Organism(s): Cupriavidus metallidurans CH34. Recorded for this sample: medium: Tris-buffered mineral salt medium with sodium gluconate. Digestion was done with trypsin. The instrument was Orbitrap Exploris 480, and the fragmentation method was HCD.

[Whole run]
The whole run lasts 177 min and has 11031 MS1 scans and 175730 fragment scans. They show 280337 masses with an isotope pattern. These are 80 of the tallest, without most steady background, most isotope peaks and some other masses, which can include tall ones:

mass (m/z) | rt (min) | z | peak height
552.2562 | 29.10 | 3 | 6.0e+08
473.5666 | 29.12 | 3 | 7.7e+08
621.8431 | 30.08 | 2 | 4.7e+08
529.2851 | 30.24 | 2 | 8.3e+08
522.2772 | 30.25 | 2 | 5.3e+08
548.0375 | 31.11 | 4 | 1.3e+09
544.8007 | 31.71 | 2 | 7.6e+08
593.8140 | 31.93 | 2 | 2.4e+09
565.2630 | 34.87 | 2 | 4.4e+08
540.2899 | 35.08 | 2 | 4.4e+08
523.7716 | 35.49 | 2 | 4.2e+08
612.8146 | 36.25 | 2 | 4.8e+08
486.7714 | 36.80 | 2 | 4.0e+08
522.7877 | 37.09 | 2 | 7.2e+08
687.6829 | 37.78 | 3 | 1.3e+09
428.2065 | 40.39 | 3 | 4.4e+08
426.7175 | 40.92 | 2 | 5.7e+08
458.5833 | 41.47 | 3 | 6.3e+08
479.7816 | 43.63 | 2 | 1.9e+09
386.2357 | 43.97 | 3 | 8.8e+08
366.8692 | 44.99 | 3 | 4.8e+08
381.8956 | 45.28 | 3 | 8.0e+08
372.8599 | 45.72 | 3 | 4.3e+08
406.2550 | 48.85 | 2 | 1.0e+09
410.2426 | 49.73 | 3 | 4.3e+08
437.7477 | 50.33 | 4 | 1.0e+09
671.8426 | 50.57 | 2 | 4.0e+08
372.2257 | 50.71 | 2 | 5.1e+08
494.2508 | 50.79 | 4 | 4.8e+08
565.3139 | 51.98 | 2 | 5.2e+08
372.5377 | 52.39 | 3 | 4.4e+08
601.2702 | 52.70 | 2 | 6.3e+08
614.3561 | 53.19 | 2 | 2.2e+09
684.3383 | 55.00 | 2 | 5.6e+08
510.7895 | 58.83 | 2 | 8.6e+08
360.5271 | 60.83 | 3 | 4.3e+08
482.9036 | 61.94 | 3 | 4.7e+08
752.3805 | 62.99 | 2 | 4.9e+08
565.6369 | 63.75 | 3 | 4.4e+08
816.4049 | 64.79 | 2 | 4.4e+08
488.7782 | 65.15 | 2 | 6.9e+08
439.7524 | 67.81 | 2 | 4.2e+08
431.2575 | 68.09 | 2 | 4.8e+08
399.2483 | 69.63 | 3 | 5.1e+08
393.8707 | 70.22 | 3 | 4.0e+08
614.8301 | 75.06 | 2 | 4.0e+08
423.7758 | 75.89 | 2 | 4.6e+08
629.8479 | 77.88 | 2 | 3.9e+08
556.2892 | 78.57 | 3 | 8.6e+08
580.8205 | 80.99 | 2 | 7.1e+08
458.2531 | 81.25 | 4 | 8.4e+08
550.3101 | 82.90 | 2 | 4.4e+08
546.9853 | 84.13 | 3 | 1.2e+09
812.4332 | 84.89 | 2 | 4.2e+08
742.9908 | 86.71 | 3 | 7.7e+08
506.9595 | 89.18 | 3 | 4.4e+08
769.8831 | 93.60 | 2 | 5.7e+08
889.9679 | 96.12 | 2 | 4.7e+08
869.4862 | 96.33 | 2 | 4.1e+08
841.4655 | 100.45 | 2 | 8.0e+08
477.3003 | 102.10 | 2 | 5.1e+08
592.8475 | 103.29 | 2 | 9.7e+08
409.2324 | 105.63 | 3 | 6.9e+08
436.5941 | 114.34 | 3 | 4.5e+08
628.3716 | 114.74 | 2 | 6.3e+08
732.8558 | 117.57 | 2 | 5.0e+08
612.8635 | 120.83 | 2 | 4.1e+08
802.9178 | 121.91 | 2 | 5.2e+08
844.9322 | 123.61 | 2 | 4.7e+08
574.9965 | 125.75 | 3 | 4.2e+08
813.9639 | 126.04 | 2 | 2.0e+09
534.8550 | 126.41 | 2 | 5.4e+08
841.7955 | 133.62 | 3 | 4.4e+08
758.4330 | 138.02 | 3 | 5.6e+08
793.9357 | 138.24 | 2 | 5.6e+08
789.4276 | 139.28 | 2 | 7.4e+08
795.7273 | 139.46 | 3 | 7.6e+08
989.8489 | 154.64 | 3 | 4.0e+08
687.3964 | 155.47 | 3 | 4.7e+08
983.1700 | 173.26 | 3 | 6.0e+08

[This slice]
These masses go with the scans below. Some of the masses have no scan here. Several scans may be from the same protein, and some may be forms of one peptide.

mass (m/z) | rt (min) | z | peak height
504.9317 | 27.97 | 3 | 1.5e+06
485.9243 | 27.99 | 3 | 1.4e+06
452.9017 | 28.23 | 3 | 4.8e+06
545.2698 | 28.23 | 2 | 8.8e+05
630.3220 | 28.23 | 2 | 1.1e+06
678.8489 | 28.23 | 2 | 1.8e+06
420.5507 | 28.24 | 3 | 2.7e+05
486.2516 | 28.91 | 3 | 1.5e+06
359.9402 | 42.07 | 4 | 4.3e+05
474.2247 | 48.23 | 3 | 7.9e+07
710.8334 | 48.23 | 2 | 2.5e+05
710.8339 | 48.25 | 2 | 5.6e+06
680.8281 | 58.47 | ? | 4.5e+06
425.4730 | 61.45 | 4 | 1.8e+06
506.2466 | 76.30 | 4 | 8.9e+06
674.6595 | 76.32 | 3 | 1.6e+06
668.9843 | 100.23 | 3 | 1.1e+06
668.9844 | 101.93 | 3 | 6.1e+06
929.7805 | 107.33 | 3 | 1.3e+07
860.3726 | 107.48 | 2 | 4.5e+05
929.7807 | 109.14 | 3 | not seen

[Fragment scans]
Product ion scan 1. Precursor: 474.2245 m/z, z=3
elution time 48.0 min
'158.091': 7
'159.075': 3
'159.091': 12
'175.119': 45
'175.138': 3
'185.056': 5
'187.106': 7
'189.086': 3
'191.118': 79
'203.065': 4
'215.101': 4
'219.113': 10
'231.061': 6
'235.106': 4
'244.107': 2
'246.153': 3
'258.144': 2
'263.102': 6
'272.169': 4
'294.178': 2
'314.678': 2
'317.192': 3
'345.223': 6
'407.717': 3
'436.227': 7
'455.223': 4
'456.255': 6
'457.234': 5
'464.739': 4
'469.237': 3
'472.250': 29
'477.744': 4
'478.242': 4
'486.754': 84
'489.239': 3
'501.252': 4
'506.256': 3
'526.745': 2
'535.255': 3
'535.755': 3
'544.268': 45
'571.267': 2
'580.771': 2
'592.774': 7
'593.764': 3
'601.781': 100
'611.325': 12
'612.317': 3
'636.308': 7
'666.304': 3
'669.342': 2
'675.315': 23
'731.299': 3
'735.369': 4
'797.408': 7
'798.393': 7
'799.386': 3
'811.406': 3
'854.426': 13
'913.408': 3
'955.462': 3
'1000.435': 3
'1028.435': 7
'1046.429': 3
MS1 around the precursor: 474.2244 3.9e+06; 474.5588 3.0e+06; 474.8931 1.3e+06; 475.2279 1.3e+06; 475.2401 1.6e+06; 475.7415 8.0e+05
ID: AFDDTGWRPAER [99%]
Source protein: Aminotransferase (DegT/DnrJ/EryC1/StrS-family) (Rmet_2724, Q1LJS9)
What each peak is:
y1-NH3	158.091
internal TG	159.075
immonium W	159.091
y1	175.119
a2	191.118
internal DD-CO	203.065
b2	219.113
internal DD	231.061
internal FD-CO	235.106
internal GW	244.107
internal FD	263.102
y5^2	314.678
y6^2	407.717
y7^2	436.227
y4-NH3	455.223
y4	472.250
y8-H2O^2	477.744
y8-NH3^2	478.242
y8^2	486.754
y9-NH3^2	535.755
y9^2	544.268
y10-H2O^2	592.774
y10^2	601.781
y5-NH3	611.325
y11-H2O^2	666.304
y11^2	675.315
y6-NH3	797.408
y7-NH3	854.426

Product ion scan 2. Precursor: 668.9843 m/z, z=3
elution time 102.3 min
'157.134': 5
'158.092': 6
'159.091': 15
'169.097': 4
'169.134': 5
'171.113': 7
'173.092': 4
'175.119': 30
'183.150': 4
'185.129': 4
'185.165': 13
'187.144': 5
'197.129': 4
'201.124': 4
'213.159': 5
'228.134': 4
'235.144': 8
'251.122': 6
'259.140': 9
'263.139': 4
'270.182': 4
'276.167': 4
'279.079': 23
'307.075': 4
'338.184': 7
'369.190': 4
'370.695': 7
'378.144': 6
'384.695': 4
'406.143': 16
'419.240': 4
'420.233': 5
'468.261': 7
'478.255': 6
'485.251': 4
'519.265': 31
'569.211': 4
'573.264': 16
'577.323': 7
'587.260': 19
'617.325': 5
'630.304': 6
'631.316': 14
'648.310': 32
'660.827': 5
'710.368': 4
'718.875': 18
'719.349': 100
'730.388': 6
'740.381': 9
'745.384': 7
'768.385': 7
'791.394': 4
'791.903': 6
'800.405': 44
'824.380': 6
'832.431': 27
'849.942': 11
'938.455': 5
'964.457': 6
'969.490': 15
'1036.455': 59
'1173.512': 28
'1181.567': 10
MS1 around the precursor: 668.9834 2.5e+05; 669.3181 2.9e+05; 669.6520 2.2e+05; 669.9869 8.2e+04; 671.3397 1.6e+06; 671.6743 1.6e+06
ID: C[+39.9949]YVYVRPDHLAEGWTR [75%]
Source protein: Aminotransferase (DegT/DnrJ/EryC1/StrS-family) (Rmet_2724, Q1LJS9), if the peptide is right
What each peak is:
internal LA-CO	157.134
y1-NH3	158.092
immonium W	159.091
y1	175.119
internal LA	185.129
internal YV-CO	235.144
y2-NH3	259.140
internal YV	263.139
y2	276.167
a2	279.079
b2	307.075
internal RPD	369.190
a3	378.144
b3	406.143
internal YVR	419.240
y8^2	485.251
y4	519.265
b4	569.211
b9^2	587.260
y5-H2O	630.304
y5	648.310
y11-NH3^2	660.827
y12-NH3^2	710.368
y12^2	718.875
y6	719.349
y13-H2O^2	791.394
y13-NH3^2	791.903
y13^2	800.405
b6	824.380
y7	832.431
y14^2	849.942
y8	969.490
b8	1036.455
b9	1173.512
y10	1181.567

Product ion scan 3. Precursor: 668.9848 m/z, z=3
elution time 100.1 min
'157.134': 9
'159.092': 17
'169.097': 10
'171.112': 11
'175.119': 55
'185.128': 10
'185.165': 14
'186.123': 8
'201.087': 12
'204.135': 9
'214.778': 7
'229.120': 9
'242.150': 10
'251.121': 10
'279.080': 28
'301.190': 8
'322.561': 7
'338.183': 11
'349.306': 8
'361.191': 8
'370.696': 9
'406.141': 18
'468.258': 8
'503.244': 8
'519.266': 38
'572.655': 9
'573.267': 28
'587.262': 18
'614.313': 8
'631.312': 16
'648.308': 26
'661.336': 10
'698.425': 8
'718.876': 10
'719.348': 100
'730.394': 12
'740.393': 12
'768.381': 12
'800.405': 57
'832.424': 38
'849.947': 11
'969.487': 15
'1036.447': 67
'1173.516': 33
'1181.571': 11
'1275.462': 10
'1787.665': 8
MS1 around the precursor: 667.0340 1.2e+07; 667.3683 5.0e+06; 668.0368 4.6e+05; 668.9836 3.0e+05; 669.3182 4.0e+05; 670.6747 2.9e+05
ID: C[+39.9949]YVYVRPDHLAEGWTR [75%]
Source protein: Aminotransferase (DegT/DnrJ/EryC1/StrS-family) (Rmet_2724, Q1LJS9), if the peptide is right
What each peak is:
internal LA-CO	157.134
immonium W	159.092
y1	175.119
internal LA	185.128
internal AE	201.087
a2	279.080
b3	406.141
internal VRPD	468.258
y4	519.266
b9^2	587.262
y5	648.308
y12^2	718.876
y6	719.348
y13^2	800.405
y7	832.424
y14^2	849.947
y8	969.487
b8	1036.447
b9	1173.516
y10	1181.571

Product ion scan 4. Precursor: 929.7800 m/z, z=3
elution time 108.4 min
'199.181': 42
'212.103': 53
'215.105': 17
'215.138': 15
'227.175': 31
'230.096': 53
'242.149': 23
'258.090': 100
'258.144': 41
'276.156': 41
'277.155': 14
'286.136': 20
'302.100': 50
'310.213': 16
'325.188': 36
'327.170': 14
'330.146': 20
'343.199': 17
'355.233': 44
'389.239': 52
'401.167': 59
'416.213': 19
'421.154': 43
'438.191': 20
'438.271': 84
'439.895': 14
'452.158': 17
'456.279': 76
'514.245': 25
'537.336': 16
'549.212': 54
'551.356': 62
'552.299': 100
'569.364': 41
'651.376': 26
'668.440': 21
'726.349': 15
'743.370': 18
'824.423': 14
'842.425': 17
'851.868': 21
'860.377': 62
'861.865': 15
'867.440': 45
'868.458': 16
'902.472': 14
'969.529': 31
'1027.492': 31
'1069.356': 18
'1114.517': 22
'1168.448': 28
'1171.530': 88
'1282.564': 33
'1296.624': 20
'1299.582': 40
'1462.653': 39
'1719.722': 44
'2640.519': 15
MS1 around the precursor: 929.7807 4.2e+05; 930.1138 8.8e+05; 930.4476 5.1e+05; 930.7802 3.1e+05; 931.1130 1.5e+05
ID: IIQTIVDADVPC[+57.0215]YQGSC[+57.0215]SEVYLEK [99%]
Source protein: Aminotransferase (DegT/DnrJ/EryC1/StrS-family) (Rmet_2724, Q1LJS9)
What each peak is:
a2	199.181
internal VD	215.105
internal TI	215.138
b2	227.175
internal PC[+57.0215]-CO	230.096
internal IQ	242.149
internal PC[+57.0215]	258.090
y2-H2O	258.144
y2	276.156
internal YL	277.155
internal DAD	302.100
internal IQT-H2O	325.188
internal IQT	343.199
b3	355.233
y3	389.239
internal VDAD	401.167
internal PC[+57.0215]Y	421.154
b4-H2O	438.271
internal C[+57.0215]YQ	452.158
b4	456.279
y8^2	514.245
internal PC[+57.0215]YQ	549.212
b5-H2O	551.356
y4	552.299
b5	569.364
y5	651.376
b6	668.440
y14-NH3^2	851.868
y14^2	860.377
y7	867.440
b9	969.529
y8	1027.492
y9	1114.517
y10	1171.530
y11-NH3	1282.564
y11	1299.582
y12	1462.653
y14	1719.722

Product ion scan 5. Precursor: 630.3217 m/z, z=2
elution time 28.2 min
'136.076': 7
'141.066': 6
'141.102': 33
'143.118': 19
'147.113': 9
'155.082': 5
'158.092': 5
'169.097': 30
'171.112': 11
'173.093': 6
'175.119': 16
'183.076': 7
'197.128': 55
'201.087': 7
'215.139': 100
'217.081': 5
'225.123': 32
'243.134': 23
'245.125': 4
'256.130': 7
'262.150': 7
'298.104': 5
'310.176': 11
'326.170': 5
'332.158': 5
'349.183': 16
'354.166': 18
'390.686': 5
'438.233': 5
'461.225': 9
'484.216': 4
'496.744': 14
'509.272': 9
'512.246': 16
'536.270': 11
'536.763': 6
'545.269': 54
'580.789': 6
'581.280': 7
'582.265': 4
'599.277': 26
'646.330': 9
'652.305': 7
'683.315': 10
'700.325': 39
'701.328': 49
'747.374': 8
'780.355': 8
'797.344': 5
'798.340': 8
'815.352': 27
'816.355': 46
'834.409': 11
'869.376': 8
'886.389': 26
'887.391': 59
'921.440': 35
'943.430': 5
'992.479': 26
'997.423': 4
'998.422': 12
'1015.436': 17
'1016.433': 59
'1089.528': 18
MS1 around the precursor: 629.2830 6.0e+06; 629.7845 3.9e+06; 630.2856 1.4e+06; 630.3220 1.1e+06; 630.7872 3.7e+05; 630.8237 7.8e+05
ID: VAPASSTHAQYK [99%]
Source protein: Aminotransferase (DegT/DnrJ/EryC1/StrS-family) (Rmet_2724, Q1LJS9)
What each peak is:
immonium Y	136.076
a2	143.118
y1	147.113
b2	171.112
internal PAS	256.130
y2	310.176
y3	438.233
y8^2	461.225
y9^2	496.744
y4	509.272
y10-H2O^2	536.270
y10-NH3^2	536.763
y10^2	545.269
y11^2	580.789
y5	646.330
y6	747.374
y7	834.409
y8	921.440
y9	992.479
y10	1089.528

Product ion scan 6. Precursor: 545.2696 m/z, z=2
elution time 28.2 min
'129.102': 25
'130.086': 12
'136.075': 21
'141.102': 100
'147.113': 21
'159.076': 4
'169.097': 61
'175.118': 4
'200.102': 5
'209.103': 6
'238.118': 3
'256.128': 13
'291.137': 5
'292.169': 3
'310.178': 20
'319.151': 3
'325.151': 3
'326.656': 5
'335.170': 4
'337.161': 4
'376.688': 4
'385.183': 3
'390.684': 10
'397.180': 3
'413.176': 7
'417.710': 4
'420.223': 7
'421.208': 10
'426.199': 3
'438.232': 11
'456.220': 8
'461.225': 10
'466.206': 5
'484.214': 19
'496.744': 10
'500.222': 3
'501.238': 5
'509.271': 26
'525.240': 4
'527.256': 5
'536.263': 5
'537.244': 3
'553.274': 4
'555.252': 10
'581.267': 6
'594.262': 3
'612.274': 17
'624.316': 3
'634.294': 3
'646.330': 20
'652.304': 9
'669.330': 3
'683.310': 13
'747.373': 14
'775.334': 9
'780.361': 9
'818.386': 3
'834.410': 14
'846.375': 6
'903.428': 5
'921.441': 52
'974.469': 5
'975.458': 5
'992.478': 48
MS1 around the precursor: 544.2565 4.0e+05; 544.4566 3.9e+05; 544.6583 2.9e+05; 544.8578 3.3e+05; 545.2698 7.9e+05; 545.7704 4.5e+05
Relative to scan 5, the neutral mass is about 170.10 Da lighter. The two peak together, so the shorter may have broken off the longer in the ion source. The peaks in common include that scan's y4, y5, y6, y7, y8, y8^2, y9 and y9^2.
ID: PASSTHAQYK [99%]
Source protein: Aminotransferase (DegT/DnrJ/EryC1/StrS-family) (Rmet_2724, Q1LJS9)
What each peak is:
y1-H2O	129.102
y1-NH3	130.086
immonium Y	136.075
a2	141.102
y1	147.113
internal AS	159.076
b2	169.097
internal AQ	200.102
internal HA	209.103
b3-H2O	238.118
b3	256.128
b6^2	291.137
y2	310.178
b4-H2O	325.151
b7^2	326.656
internal HAQ	337.161
b8^2	390.684
internal STHA	397.180
internal SSTH	413.176
y7^2	417.710
y3-H2O	420.223
y3-NH3	421.208
b5-H2O	426.199
y3	438.232
y8^2	461.225
y9^2	496.744
internal HAQY	500.222
y4	509.271
prec-H2O^2	536.263
a6	553.274
b6	581.267
b7-H2O	634.294
y5	646.330
b7	652.304
y6	747.373
b8	780.361
y7	834.410
y8-H2O	903.428
y8	921.441
y9-H2O	974.469
y9-NH3	975.458
y9	992.478

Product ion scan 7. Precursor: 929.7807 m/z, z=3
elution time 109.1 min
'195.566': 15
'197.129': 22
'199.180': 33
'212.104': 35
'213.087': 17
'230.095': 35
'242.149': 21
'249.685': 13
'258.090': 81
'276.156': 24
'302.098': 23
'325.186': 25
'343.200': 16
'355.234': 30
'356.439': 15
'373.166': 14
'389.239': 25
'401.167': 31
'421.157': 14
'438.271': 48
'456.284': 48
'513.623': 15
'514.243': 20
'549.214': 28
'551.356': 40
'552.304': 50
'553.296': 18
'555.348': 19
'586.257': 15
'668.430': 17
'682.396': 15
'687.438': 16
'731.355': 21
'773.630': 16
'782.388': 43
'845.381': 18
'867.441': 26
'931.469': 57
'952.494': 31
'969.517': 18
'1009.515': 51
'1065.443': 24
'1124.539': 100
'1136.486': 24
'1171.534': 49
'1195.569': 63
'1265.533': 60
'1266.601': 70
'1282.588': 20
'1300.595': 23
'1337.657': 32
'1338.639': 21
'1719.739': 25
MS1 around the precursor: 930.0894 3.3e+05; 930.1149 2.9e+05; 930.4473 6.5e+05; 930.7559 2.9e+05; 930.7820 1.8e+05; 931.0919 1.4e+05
The same precursor as scan 4. The peaks in common include scan 4's b9, y2, y3, y4, y7, y8^2, y10 and y14.
ID: IIQTIVDADVPC[+57.0215]YQGSC[+57.0215]SEVYLEK [90%]
Source protein: Aminotransferase (DegT/DnrJ/EryC1/StrS-family) (Rmet_2724, Q1LJS9)
What each peak is:
a2	199.180
y2	276.156
internal DAD	302.098
internal IQT-H2O	325.186
internal IQT	343.200
b3	355.234
y3	389.239
internal VDAD	401.167
internal PC[+57.0215]Y	421.157
b4-H2O	438.271
b4	456.284
y8^2	514.243
internal PC[+57.0215]YQ	549.214
b5-H2O	551.356
y4	552.304
b6	668.430
y7	867.441
b9-NH3	952.494
b9	969.517
y10	1171.534
y14	1719.739

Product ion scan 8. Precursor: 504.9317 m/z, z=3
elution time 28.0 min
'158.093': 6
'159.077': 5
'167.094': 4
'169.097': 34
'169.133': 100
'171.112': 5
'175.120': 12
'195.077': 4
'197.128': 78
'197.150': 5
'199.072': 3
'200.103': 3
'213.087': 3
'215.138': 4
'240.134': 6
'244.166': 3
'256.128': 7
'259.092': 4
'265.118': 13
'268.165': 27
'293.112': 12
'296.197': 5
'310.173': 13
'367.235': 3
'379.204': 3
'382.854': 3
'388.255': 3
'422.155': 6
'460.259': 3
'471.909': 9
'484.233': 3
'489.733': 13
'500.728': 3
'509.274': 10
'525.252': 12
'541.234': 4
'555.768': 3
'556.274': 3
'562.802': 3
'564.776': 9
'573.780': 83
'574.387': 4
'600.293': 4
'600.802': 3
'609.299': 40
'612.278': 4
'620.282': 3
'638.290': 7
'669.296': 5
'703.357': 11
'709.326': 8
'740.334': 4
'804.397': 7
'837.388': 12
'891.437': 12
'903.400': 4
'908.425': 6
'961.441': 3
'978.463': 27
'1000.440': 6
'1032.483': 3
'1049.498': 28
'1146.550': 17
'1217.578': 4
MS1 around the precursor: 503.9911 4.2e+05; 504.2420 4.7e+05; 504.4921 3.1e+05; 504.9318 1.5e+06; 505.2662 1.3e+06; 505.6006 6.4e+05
ID: VPVAPASSTH[+57.0215]AQYK [90%]
Source protein: Aminotransferase (DegT/DnrJ/EryC1/StrS-family) (Rmet_2724, Q1LJS9)
What each peak is:
internal AS	159.077
internal AP	169.097
a2	169.133
internal VA	171.112
b2	197.128
internal AQ	200.103
internal APA	240.134
internal PAS	256.128
internal PVA	268.165
b3	296.197
y2	310.173
b4	367.235
y13^3	471.909
y8^2	489.733
y4	509.274
y9^2	525.252
y10-H2O^2	564.776
y10^2	573.780
y11-H2O^2	600.293
y11^2	609.299
internal PASSTH[+57.0215]	638.290
y5	703.357
y6	804.397
y7	891.437
y8-NH3	961.441
y8	978.463
y9-NH3	1032.483
y9	1049.498
y10	1146.550
y11	1217.578

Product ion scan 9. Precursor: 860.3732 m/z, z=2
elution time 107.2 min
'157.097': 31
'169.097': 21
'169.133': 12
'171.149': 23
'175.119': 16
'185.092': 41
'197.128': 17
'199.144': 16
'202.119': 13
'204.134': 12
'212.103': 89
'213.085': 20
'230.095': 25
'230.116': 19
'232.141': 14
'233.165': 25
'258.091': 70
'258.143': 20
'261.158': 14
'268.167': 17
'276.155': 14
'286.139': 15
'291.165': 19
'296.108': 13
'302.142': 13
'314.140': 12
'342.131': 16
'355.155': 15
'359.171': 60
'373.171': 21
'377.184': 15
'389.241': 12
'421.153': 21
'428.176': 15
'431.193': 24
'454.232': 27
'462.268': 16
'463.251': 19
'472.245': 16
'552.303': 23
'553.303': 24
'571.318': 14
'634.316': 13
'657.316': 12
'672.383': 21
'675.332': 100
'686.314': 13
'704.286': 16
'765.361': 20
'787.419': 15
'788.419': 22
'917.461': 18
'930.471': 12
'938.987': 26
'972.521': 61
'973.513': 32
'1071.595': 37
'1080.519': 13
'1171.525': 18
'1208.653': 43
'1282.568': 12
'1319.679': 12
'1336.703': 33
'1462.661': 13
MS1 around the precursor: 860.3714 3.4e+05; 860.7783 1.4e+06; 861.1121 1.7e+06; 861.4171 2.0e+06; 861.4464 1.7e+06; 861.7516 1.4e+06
Compared with scan 4, this peptide measures about 1067.59 Da lighter. The peaks in common include that scan's y2, y3, y4, y10 and y12.
ID: PC[+57.0215]YQGSC[+57.0215]SEVYLEK [80%]
Source protein: Aminotransferase (DegT/DnrJ/EryC1/StrS-family) (Rmet_2724, Q1LJS9), if the peptide is right
What each peak is:
a2	230.095
b2	258.091
y2-H2O	258.143
y2	276.155
y3	389.241
b3	421.153
y4	552.303
y10	1171.525
y11-NH3	1282.568
y12	1462.661

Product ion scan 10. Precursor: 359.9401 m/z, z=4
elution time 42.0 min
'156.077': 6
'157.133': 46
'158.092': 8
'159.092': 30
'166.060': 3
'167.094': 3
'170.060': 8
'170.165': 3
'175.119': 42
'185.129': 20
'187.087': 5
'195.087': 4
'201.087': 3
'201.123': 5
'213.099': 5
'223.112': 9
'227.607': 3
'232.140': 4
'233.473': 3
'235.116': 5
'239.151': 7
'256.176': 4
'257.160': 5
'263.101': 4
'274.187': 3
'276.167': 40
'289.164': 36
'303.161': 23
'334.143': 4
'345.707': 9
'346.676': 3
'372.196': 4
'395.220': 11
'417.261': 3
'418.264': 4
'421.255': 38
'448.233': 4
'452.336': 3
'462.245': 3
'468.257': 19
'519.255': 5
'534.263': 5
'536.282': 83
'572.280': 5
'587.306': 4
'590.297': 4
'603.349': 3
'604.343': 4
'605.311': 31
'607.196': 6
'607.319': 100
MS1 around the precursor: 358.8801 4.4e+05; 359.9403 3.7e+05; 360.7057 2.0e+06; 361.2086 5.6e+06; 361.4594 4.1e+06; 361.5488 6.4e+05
ID: VRPDHLAEGWTR [99%]
Source protein: Aminotransferase (DegT/DnrJ/EryC1/StrS-family) (Rmet_2724, Q1LJS9)
What each peak is:
y1-NH3	158.092
immonium W	159.092
y1	175.119
y3-NH3^2	223.112
b2-NH3	239.151
b2	256.176
y2	276.167
b5^2	303.161
b7^2	395.220
y3	462.245
b4	468.257
internal PDHLA	534.263
b10-H2O^2	572.280
b5-H2O	587.306
b5	605.311

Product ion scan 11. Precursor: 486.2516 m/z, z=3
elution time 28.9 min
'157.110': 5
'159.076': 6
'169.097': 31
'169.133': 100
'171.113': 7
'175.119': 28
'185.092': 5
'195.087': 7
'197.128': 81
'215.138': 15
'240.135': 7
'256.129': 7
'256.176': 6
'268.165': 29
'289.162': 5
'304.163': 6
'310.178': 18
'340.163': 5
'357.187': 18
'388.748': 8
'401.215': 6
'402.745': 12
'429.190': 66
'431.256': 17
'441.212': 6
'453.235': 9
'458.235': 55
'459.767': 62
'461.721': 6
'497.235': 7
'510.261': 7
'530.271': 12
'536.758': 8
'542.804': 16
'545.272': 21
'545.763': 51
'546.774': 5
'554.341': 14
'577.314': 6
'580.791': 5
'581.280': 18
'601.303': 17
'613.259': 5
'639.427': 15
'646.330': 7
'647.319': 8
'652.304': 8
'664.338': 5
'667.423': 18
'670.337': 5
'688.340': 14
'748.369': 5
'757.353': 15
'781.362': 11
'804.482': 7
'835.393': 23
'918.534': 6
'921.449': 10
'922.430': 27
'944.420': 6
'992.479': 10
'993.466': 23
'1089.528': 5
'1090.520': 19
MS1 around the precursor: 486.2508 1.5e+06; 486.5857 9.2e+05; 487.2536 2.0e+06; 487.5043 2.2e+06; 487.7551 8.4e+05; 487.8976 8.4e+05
Against scan 8, this peptide measures about 56.04 Da lighter. The peaks in common include scan 8's b2 and y2. Moved by the same mass, divided by the ion's charge: scan 8's y5 to 647.319, y6 to 748.369, y7 to 835.393, y8 to 922.430, y8^2 to 461.721.
ID: VPVAPASSTHAQ[+0.9840]YK [98%]
Source protein: Aminotransferase (DegT/DnrJ/EryC1/StrS-family) (Rmet_2724, Q1LJS9)
What each peak is:
a2	169.133
b2	197.128
internal APA	240.135
internal PAS	256.129
internal PVA	268.165
y2	310.178
y8^2	461.721
y9^2	497.235
y4	510.261
y10-H2O^2	536.758
y10^2	545.763
y11^2	581.280
y5	647.319
y13-H2O^2	670.337
y6	748.369
y7	835.393
y8	922.430
y9	993.466
y10	1090.520

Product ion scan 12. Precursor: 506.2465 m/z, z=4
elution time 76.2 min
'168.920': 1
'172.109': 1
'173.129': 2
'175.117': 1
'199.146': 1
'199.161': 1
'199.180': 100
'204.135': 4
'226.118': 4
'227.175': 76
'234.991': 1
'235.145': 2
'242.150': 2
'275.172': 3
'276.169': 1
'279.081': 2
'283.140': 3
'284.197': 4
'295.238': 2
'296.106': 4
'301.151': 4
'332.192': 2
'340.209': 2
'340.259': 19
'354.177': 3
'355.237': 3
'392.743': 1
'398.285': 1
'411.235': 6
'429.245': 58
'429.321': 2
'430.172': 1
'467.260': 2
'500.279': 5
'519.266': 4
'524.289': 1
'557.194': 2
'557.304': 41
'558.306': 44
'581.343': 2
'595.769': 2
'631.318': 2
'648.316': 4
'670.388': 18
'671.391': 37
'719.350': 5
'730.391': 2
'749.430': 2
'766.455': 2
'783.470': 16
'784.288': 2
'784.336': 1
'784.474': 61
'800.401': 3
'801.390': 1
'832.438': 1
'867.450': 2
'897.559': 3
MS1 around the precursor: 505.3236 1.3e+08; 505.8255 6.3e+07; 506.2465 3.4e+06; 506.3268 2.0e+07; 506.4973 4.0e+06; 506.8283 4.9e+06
Compared with scan 10, this peptide measures about 585.23 Da heavier. Shared peaks include that scan's y1 and y2. Moved by the same mass, divided by the ion's charge: that scan's b5^2 to 595.769 (b9^2 here).
ID: C[+57.0215]YVYVRPDHLAEGWTR [90%]
Source protein: Aminotransferase (DegT/DnrJ/EryC1/StrS-family) (Rmet_2724, Q1LJS9)
What each peak is:
y1	175.117
y2	276.169
a2	296.106
y4	519.266
b9^2	595.769
y5	648.316
y6	719.350
y13^2	800.401
y7	832.438
Probable co-eluting peptide: LILLGAPGAGK/2 at m/z 505.32, with y2 204.135, b2 227.175, y3 275.172, y4 332.192, b3 340.259, y5 429.245, y6 500.279, y7 557.304, y8 670.388, y9 783.470

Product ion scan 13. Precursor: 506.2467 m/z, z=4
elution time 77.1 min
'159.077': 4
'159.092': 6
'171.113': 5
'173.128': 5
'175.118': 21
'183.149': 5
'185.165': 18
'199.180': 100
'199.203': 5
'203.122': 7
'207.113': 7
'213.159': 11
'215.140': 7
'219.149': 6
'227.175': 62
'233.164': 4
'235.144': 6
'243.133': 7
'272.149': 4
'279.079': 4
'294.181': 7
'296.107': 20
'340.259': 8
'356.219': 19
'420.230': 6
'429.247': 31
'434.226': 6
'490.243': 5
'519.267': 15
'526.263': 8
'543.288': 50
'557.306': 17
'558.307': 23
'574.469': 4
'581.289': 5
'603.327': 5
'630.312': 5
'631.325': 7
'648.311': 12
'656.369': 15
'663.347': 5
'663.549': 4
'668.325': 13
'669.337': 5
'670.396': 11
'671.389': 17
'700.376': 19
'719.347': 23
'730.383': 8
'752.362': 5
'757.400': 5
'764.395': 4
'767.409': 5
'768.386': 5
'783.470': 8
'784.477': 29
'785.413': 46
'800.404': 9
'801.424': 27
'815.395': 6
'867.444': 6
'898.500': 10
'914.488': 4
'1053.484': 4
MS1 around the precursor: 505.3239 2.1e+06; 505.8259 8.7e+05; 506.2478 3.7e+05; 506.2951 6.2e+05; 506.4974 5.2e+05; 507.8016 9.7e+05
Same precursor as scan 12. Recurring here: that scan's y1, y4, y5, y6 and y13^2.
ID: C[+57.0215]YVYVRPDHLAEGWTR [90%]
Source protein: Aminotransferase (DegT/DnrJ/EryC1/StrS-family) (Rmet_2724, Q1LJS9)
What each peak is:
immonium W	159.092
y1	175.118
a2	296.107
y4	519.267
y5	648.311
y11^2	669.337
y6	719.347
b12^2	752.362
y13^2	800.404
y7-NH3	815.395
b8	1053.484
Probable co-eluting peptide: IIEIPGVDR/2 at m/z 506.30, with b2 227.175, b3 356.219, y5 543.288, y6 656.369, y7 785.413, y8 898.500

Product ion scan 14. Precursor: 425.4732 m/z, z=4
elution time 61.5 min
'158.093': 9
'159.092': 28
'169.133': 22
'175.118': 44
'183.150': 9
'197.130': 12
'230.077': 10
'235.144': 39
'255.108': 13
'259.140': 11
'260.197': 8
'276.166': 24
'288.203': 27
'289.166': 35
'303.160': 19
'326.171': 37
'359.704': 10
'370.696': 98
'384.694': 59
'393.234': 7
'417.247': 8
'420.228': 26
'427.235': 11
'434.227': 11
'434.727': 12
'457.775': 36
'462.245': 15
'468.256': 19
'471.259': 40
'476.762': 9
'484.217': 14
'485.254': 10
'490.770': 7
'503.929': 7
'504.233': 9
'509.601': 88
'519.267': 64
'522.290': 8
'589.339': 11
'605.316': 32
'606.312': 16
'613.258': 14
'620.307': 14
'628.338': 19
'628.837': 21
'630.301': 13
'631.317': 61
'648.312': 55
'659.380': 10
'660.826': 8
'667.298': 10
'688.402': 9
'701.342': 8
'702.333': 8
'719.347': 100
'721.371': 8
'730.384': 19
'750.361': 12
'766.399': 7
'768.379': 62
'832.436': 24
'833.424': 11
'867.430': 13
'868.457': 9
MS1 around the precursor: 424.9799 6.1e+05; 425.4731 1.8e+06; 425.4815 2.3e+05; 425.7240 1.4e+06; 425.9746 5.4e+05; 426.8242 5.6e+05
Relative to scan 10, the neutral mass is about 262.13 Da heavier. Shared peaks include scan 10's y1, y2 and y3. Shifted by that mass, divided by the ion's charge: that scan's b4 to 730.384 (b6 here), b5^2 to 434.227 (b7^2 here).
ID: VYVRPDHLAEGWTR [99%]
Source protein: Aminotransferase (DegT/DnrJ/EryC1/StrS-family) (Rmet_2724, Q1LJS9)
What each peak is:
y1-NH3	158.093
immonium W	159.092
y1	175.118
a2	235.144
y2-NH3	259.140
y2	276.166
b7^2	434.227
b7^2 iso1	434.727
y3	462.245
internal VRPD	468.256
y8^2	485.254
b8^2	490.770
y4	519.267
y5-H2O	630.301
y5	648.312
y11-NH3^2	660.826
y6-H2O	701.342
y6-NH3	702.333
y6	719.347
b6	730.384
y7	832.436

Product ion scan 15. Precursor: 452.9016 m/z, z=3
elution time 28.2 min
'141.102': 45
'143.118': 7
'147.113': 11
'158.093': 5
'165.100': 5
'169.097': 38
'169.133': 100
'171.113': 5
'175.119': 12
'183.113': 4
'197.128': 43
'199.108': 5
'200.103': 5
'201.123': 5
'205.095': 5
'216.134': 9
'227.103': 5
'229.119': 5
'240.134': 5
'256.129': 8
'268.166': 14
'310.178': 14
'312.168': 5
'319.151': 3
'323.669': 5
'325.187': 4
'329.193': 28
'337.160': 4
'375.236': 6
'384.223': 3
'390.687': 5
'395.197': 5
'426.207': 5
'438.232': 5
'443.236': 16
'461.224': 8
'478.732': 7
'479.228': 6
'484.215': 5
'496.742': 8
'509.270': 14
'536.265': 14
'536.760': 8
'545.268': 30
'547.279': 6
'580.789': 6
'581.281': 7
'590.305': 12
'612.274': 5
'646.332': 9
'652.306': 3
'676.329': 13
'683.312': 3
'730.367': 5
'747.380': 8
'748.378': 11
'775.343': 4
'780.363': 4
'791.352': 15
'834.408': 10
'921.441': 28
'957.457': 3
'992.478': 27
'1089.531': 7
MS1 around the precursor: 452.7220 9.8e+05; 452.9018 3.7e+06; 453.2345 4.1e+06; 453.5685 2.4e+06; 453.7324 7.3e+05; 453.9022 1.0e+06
Compared with scan 5, the neutral mass is about 97.05 Da heavier. The two peak together, so the shorter may have broken off the longer in the ion source. The peaks in common include scan 5's y7, y8, y8^2, y9, y9^2, y10, y10^2 and y11^2. Shifted by that mass: that scan's b2 to 268.166 (b3 here).
ID: PVAPASSTHAQYK [99%]
Source protein: Aminotransferase (DegT/DnrJ/EryC1/StrS-family) (Rmet_2724, Q1LJS9)
What each peak is:
internal AP-CO	141.102
internal VA-CO	143.118
y1	147.113
internal AP	169.097
a2	169.133
internal VA	171.113
b2	197.128
internal AQ	200.103
internal APA	240.134
internal PAS	256.129
b3	268.166
y2	310.178
y5^2	323.669
internal HAQ	337.160
y3	438.232
y8^2	461.224
y9^2	496.742
y4	509.270
y10-H2O^2	536.265
y10-NH3^2	536.760
y10^2	545.268
y11^2	580.789
y5	646.332
y6	747.380
y7	834.408
y8	921.441
y9	992.478
y10	1089.531

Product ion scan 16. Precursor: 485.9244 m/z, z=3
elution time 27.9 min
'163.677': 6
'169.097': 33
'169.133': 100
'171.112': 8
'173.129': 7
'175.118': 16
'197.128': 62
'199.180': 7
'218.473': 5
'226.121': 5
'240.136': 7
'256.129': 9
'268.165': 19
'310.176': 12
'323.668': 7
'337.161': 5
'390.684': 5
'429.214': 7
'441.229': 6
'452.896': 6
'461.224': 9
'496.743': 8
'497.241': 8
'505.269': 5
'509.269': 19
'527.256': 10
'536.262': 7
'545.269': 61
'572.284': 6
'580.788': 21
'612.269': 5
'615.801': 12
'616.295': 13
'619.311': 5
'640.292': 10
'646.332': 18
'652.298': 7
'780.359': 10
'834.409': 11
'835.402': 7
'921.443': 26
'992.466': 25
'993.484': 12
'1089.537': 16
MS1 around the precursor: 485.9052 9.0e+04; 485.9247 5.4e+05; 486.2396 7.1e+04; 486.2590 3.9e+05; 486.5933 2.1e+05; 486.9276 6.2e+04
Relative to scan 8, this peptide measures about 57.02 Da lighter. The peaks in common include that scan's b2, y2 and y4. Moved by the same mass, divided by the ion's charge: that scan's y5 to 646.332, y7 to 834.409, y8 to 921.443, y8^2 to 461.224, y9^2 to 496.743.
ID: VPVAPASSTHAQYK [99%]
Source protein: Aminotransferase (DegT/DnrJ/EryC1/StrS-family) (Rmet_2724, Q1LJS9)
What each peak is:
internal AP	169.097
a2	169.133
internal VA	171.112
b2	197.128
internal APA	240.136
internal PAS	256.129
internal PVA	268.165
y2	310.176
y5^2	323.668
internal HAQ	337.161
y8^2	461.224
y9^2	496.743
y9^2 iso1	497.241
y4	509.269
y10-H2O^2	536.262
y10^2	545.269
y11^2	580.788
y5	646.332
y7	834.409
y8	921.443
y10	1089.537

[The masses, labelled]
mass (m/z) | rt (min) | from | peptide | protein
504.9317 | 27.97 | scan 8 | VPVAPASSTH[+57.0215]AQYK | Aminotransferase (DegT/DnrJ/EryC1/StrS-family) (Q1LJS9)
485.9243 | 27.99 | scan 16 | VPVAPASSTHAQYK | Aminotransferase (DegT/DnrJ/EryC1/StrS-family) (Q1LJS9)
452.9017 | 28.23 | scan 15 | PVAPASSTHAQYK | Aminotransferase (DegT/DnrJ/EryC1/StrS-family) (Q1LJS9)
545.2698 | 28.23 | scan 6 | PASSTHAQYK | Aminotransferase (DegT/DnrJ/EryC1/StrS-family) (Q1LJS9)
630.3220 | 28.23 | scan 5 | VAPASSTHAQYK | Aminotransferase (DegT/DnrJ/EryC1/StrS-family) (Q1LJS9)
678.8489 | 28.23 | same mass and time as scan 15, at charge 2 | PVAPASSTHAQYK | Aminotransferase (DegT/DnrJ/EryC1/StrS-family) (Q1LJS9)
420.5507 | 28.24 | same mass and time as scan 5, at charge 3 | VAPASSTHAQYK | Aminotransferase (DegT/DnrJ/EryC1/StrS-family) (Q1LJS9)
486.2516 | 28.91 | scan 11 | VPVAPASSTHAQ[+0.9840]YK | Aminotransferase (DegT/DnrJ/EryC1/StrS-family) (Q1LJS9)
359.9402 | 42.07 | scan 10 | VRPDHLAEGWTR | Aminotransferase (DegT/DnrJ/EryC1/StrS-family) (Q1LJS9)
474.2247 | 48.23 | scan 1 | AFDDTGWRPAER | Aminotransferase (DegT/DnrJ/EryC1/StrS-family) (Q1LJS9)
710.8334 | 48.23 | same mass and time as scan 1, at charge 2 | AFDDTGWRPAER | Aminotransferase (DegT/DnrJ/EryC1/StrS-family) (Q1LJS9)
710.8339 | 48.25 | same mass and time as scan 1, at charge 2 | AFDDTGWRPAER | Aminotransferase (DegT/DnrJ/EryC1/StrS-family) (Q1LJS9)
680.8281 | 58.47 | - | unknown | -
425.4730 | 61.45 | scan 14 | VYVRPDHLAEGWTR | Aminotransferase (DegT/DnrJ/EryC1/StrS-family) (Q1LJS9)
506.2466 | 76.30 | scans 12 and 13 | C[+57.0215]YVYVRPDHLAEGWTR | Aminotransferase (DegT/DnrJ/EryC1/StrS-family) (Q1LJS9)
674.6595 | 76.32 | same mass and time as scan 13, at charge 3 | C[+57.0215]YVYVRPDHLAEGWTR | Aminotransferase (DegT/DnrJ/EryC1/StrS-family) (Q1LJS9)
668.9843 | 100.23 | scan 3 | C[+39.9949]YVYVRPDHLAEGWTR (uncertain) | Aminotransferase (DegT/DnrJ/EryC1/StrS-family) (Q1LJS9), if the peptide is right
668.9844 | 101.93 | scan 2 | C[+39.9949]YVYVRPDHLAEGWTR (uncertain) | Aminotransferase (DegT/DnrJ/EryC1/StrS-family) (Q1LJS9), if the peptide is right
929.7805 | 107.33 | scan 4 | IIQTIVDADVPC[+57.0215]YQGSC[+57.0215]SEVYLEK | Aminotransferase (DegT/DnrJ/EryC1/StrS-family) (Q1LJS9)
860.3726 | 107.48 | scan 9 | PC[+57.0215]YQGSC[+57.0215]SEVYLEK (uncertain) | Aminotransferase (DegT/DnrJ/EryC1/StrS-family) (Q1LJS9), if the peptide is right
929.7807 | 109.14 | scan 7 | IIQTIVDADVPC[+57.0215]YQGSC[+57.0215]SEVYLEK | Aminotransferase (DegT/DnrJ/EryC1/StrS-family) (Q1LJS9)

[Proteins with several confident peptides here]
- Scans 1, 4, 5, 6, 7, 8, 10, 11, 12, 13, 14, 15 and 16: 9 peptides of Aminotransferase (DegT/DnrJ/EryC1/StrS-family) (Rmet_2724, Q1LJS9). These scans cover residues 283-312 and 315-350 of its 391 residues. Scans 2, 3 and 9 may belong here too.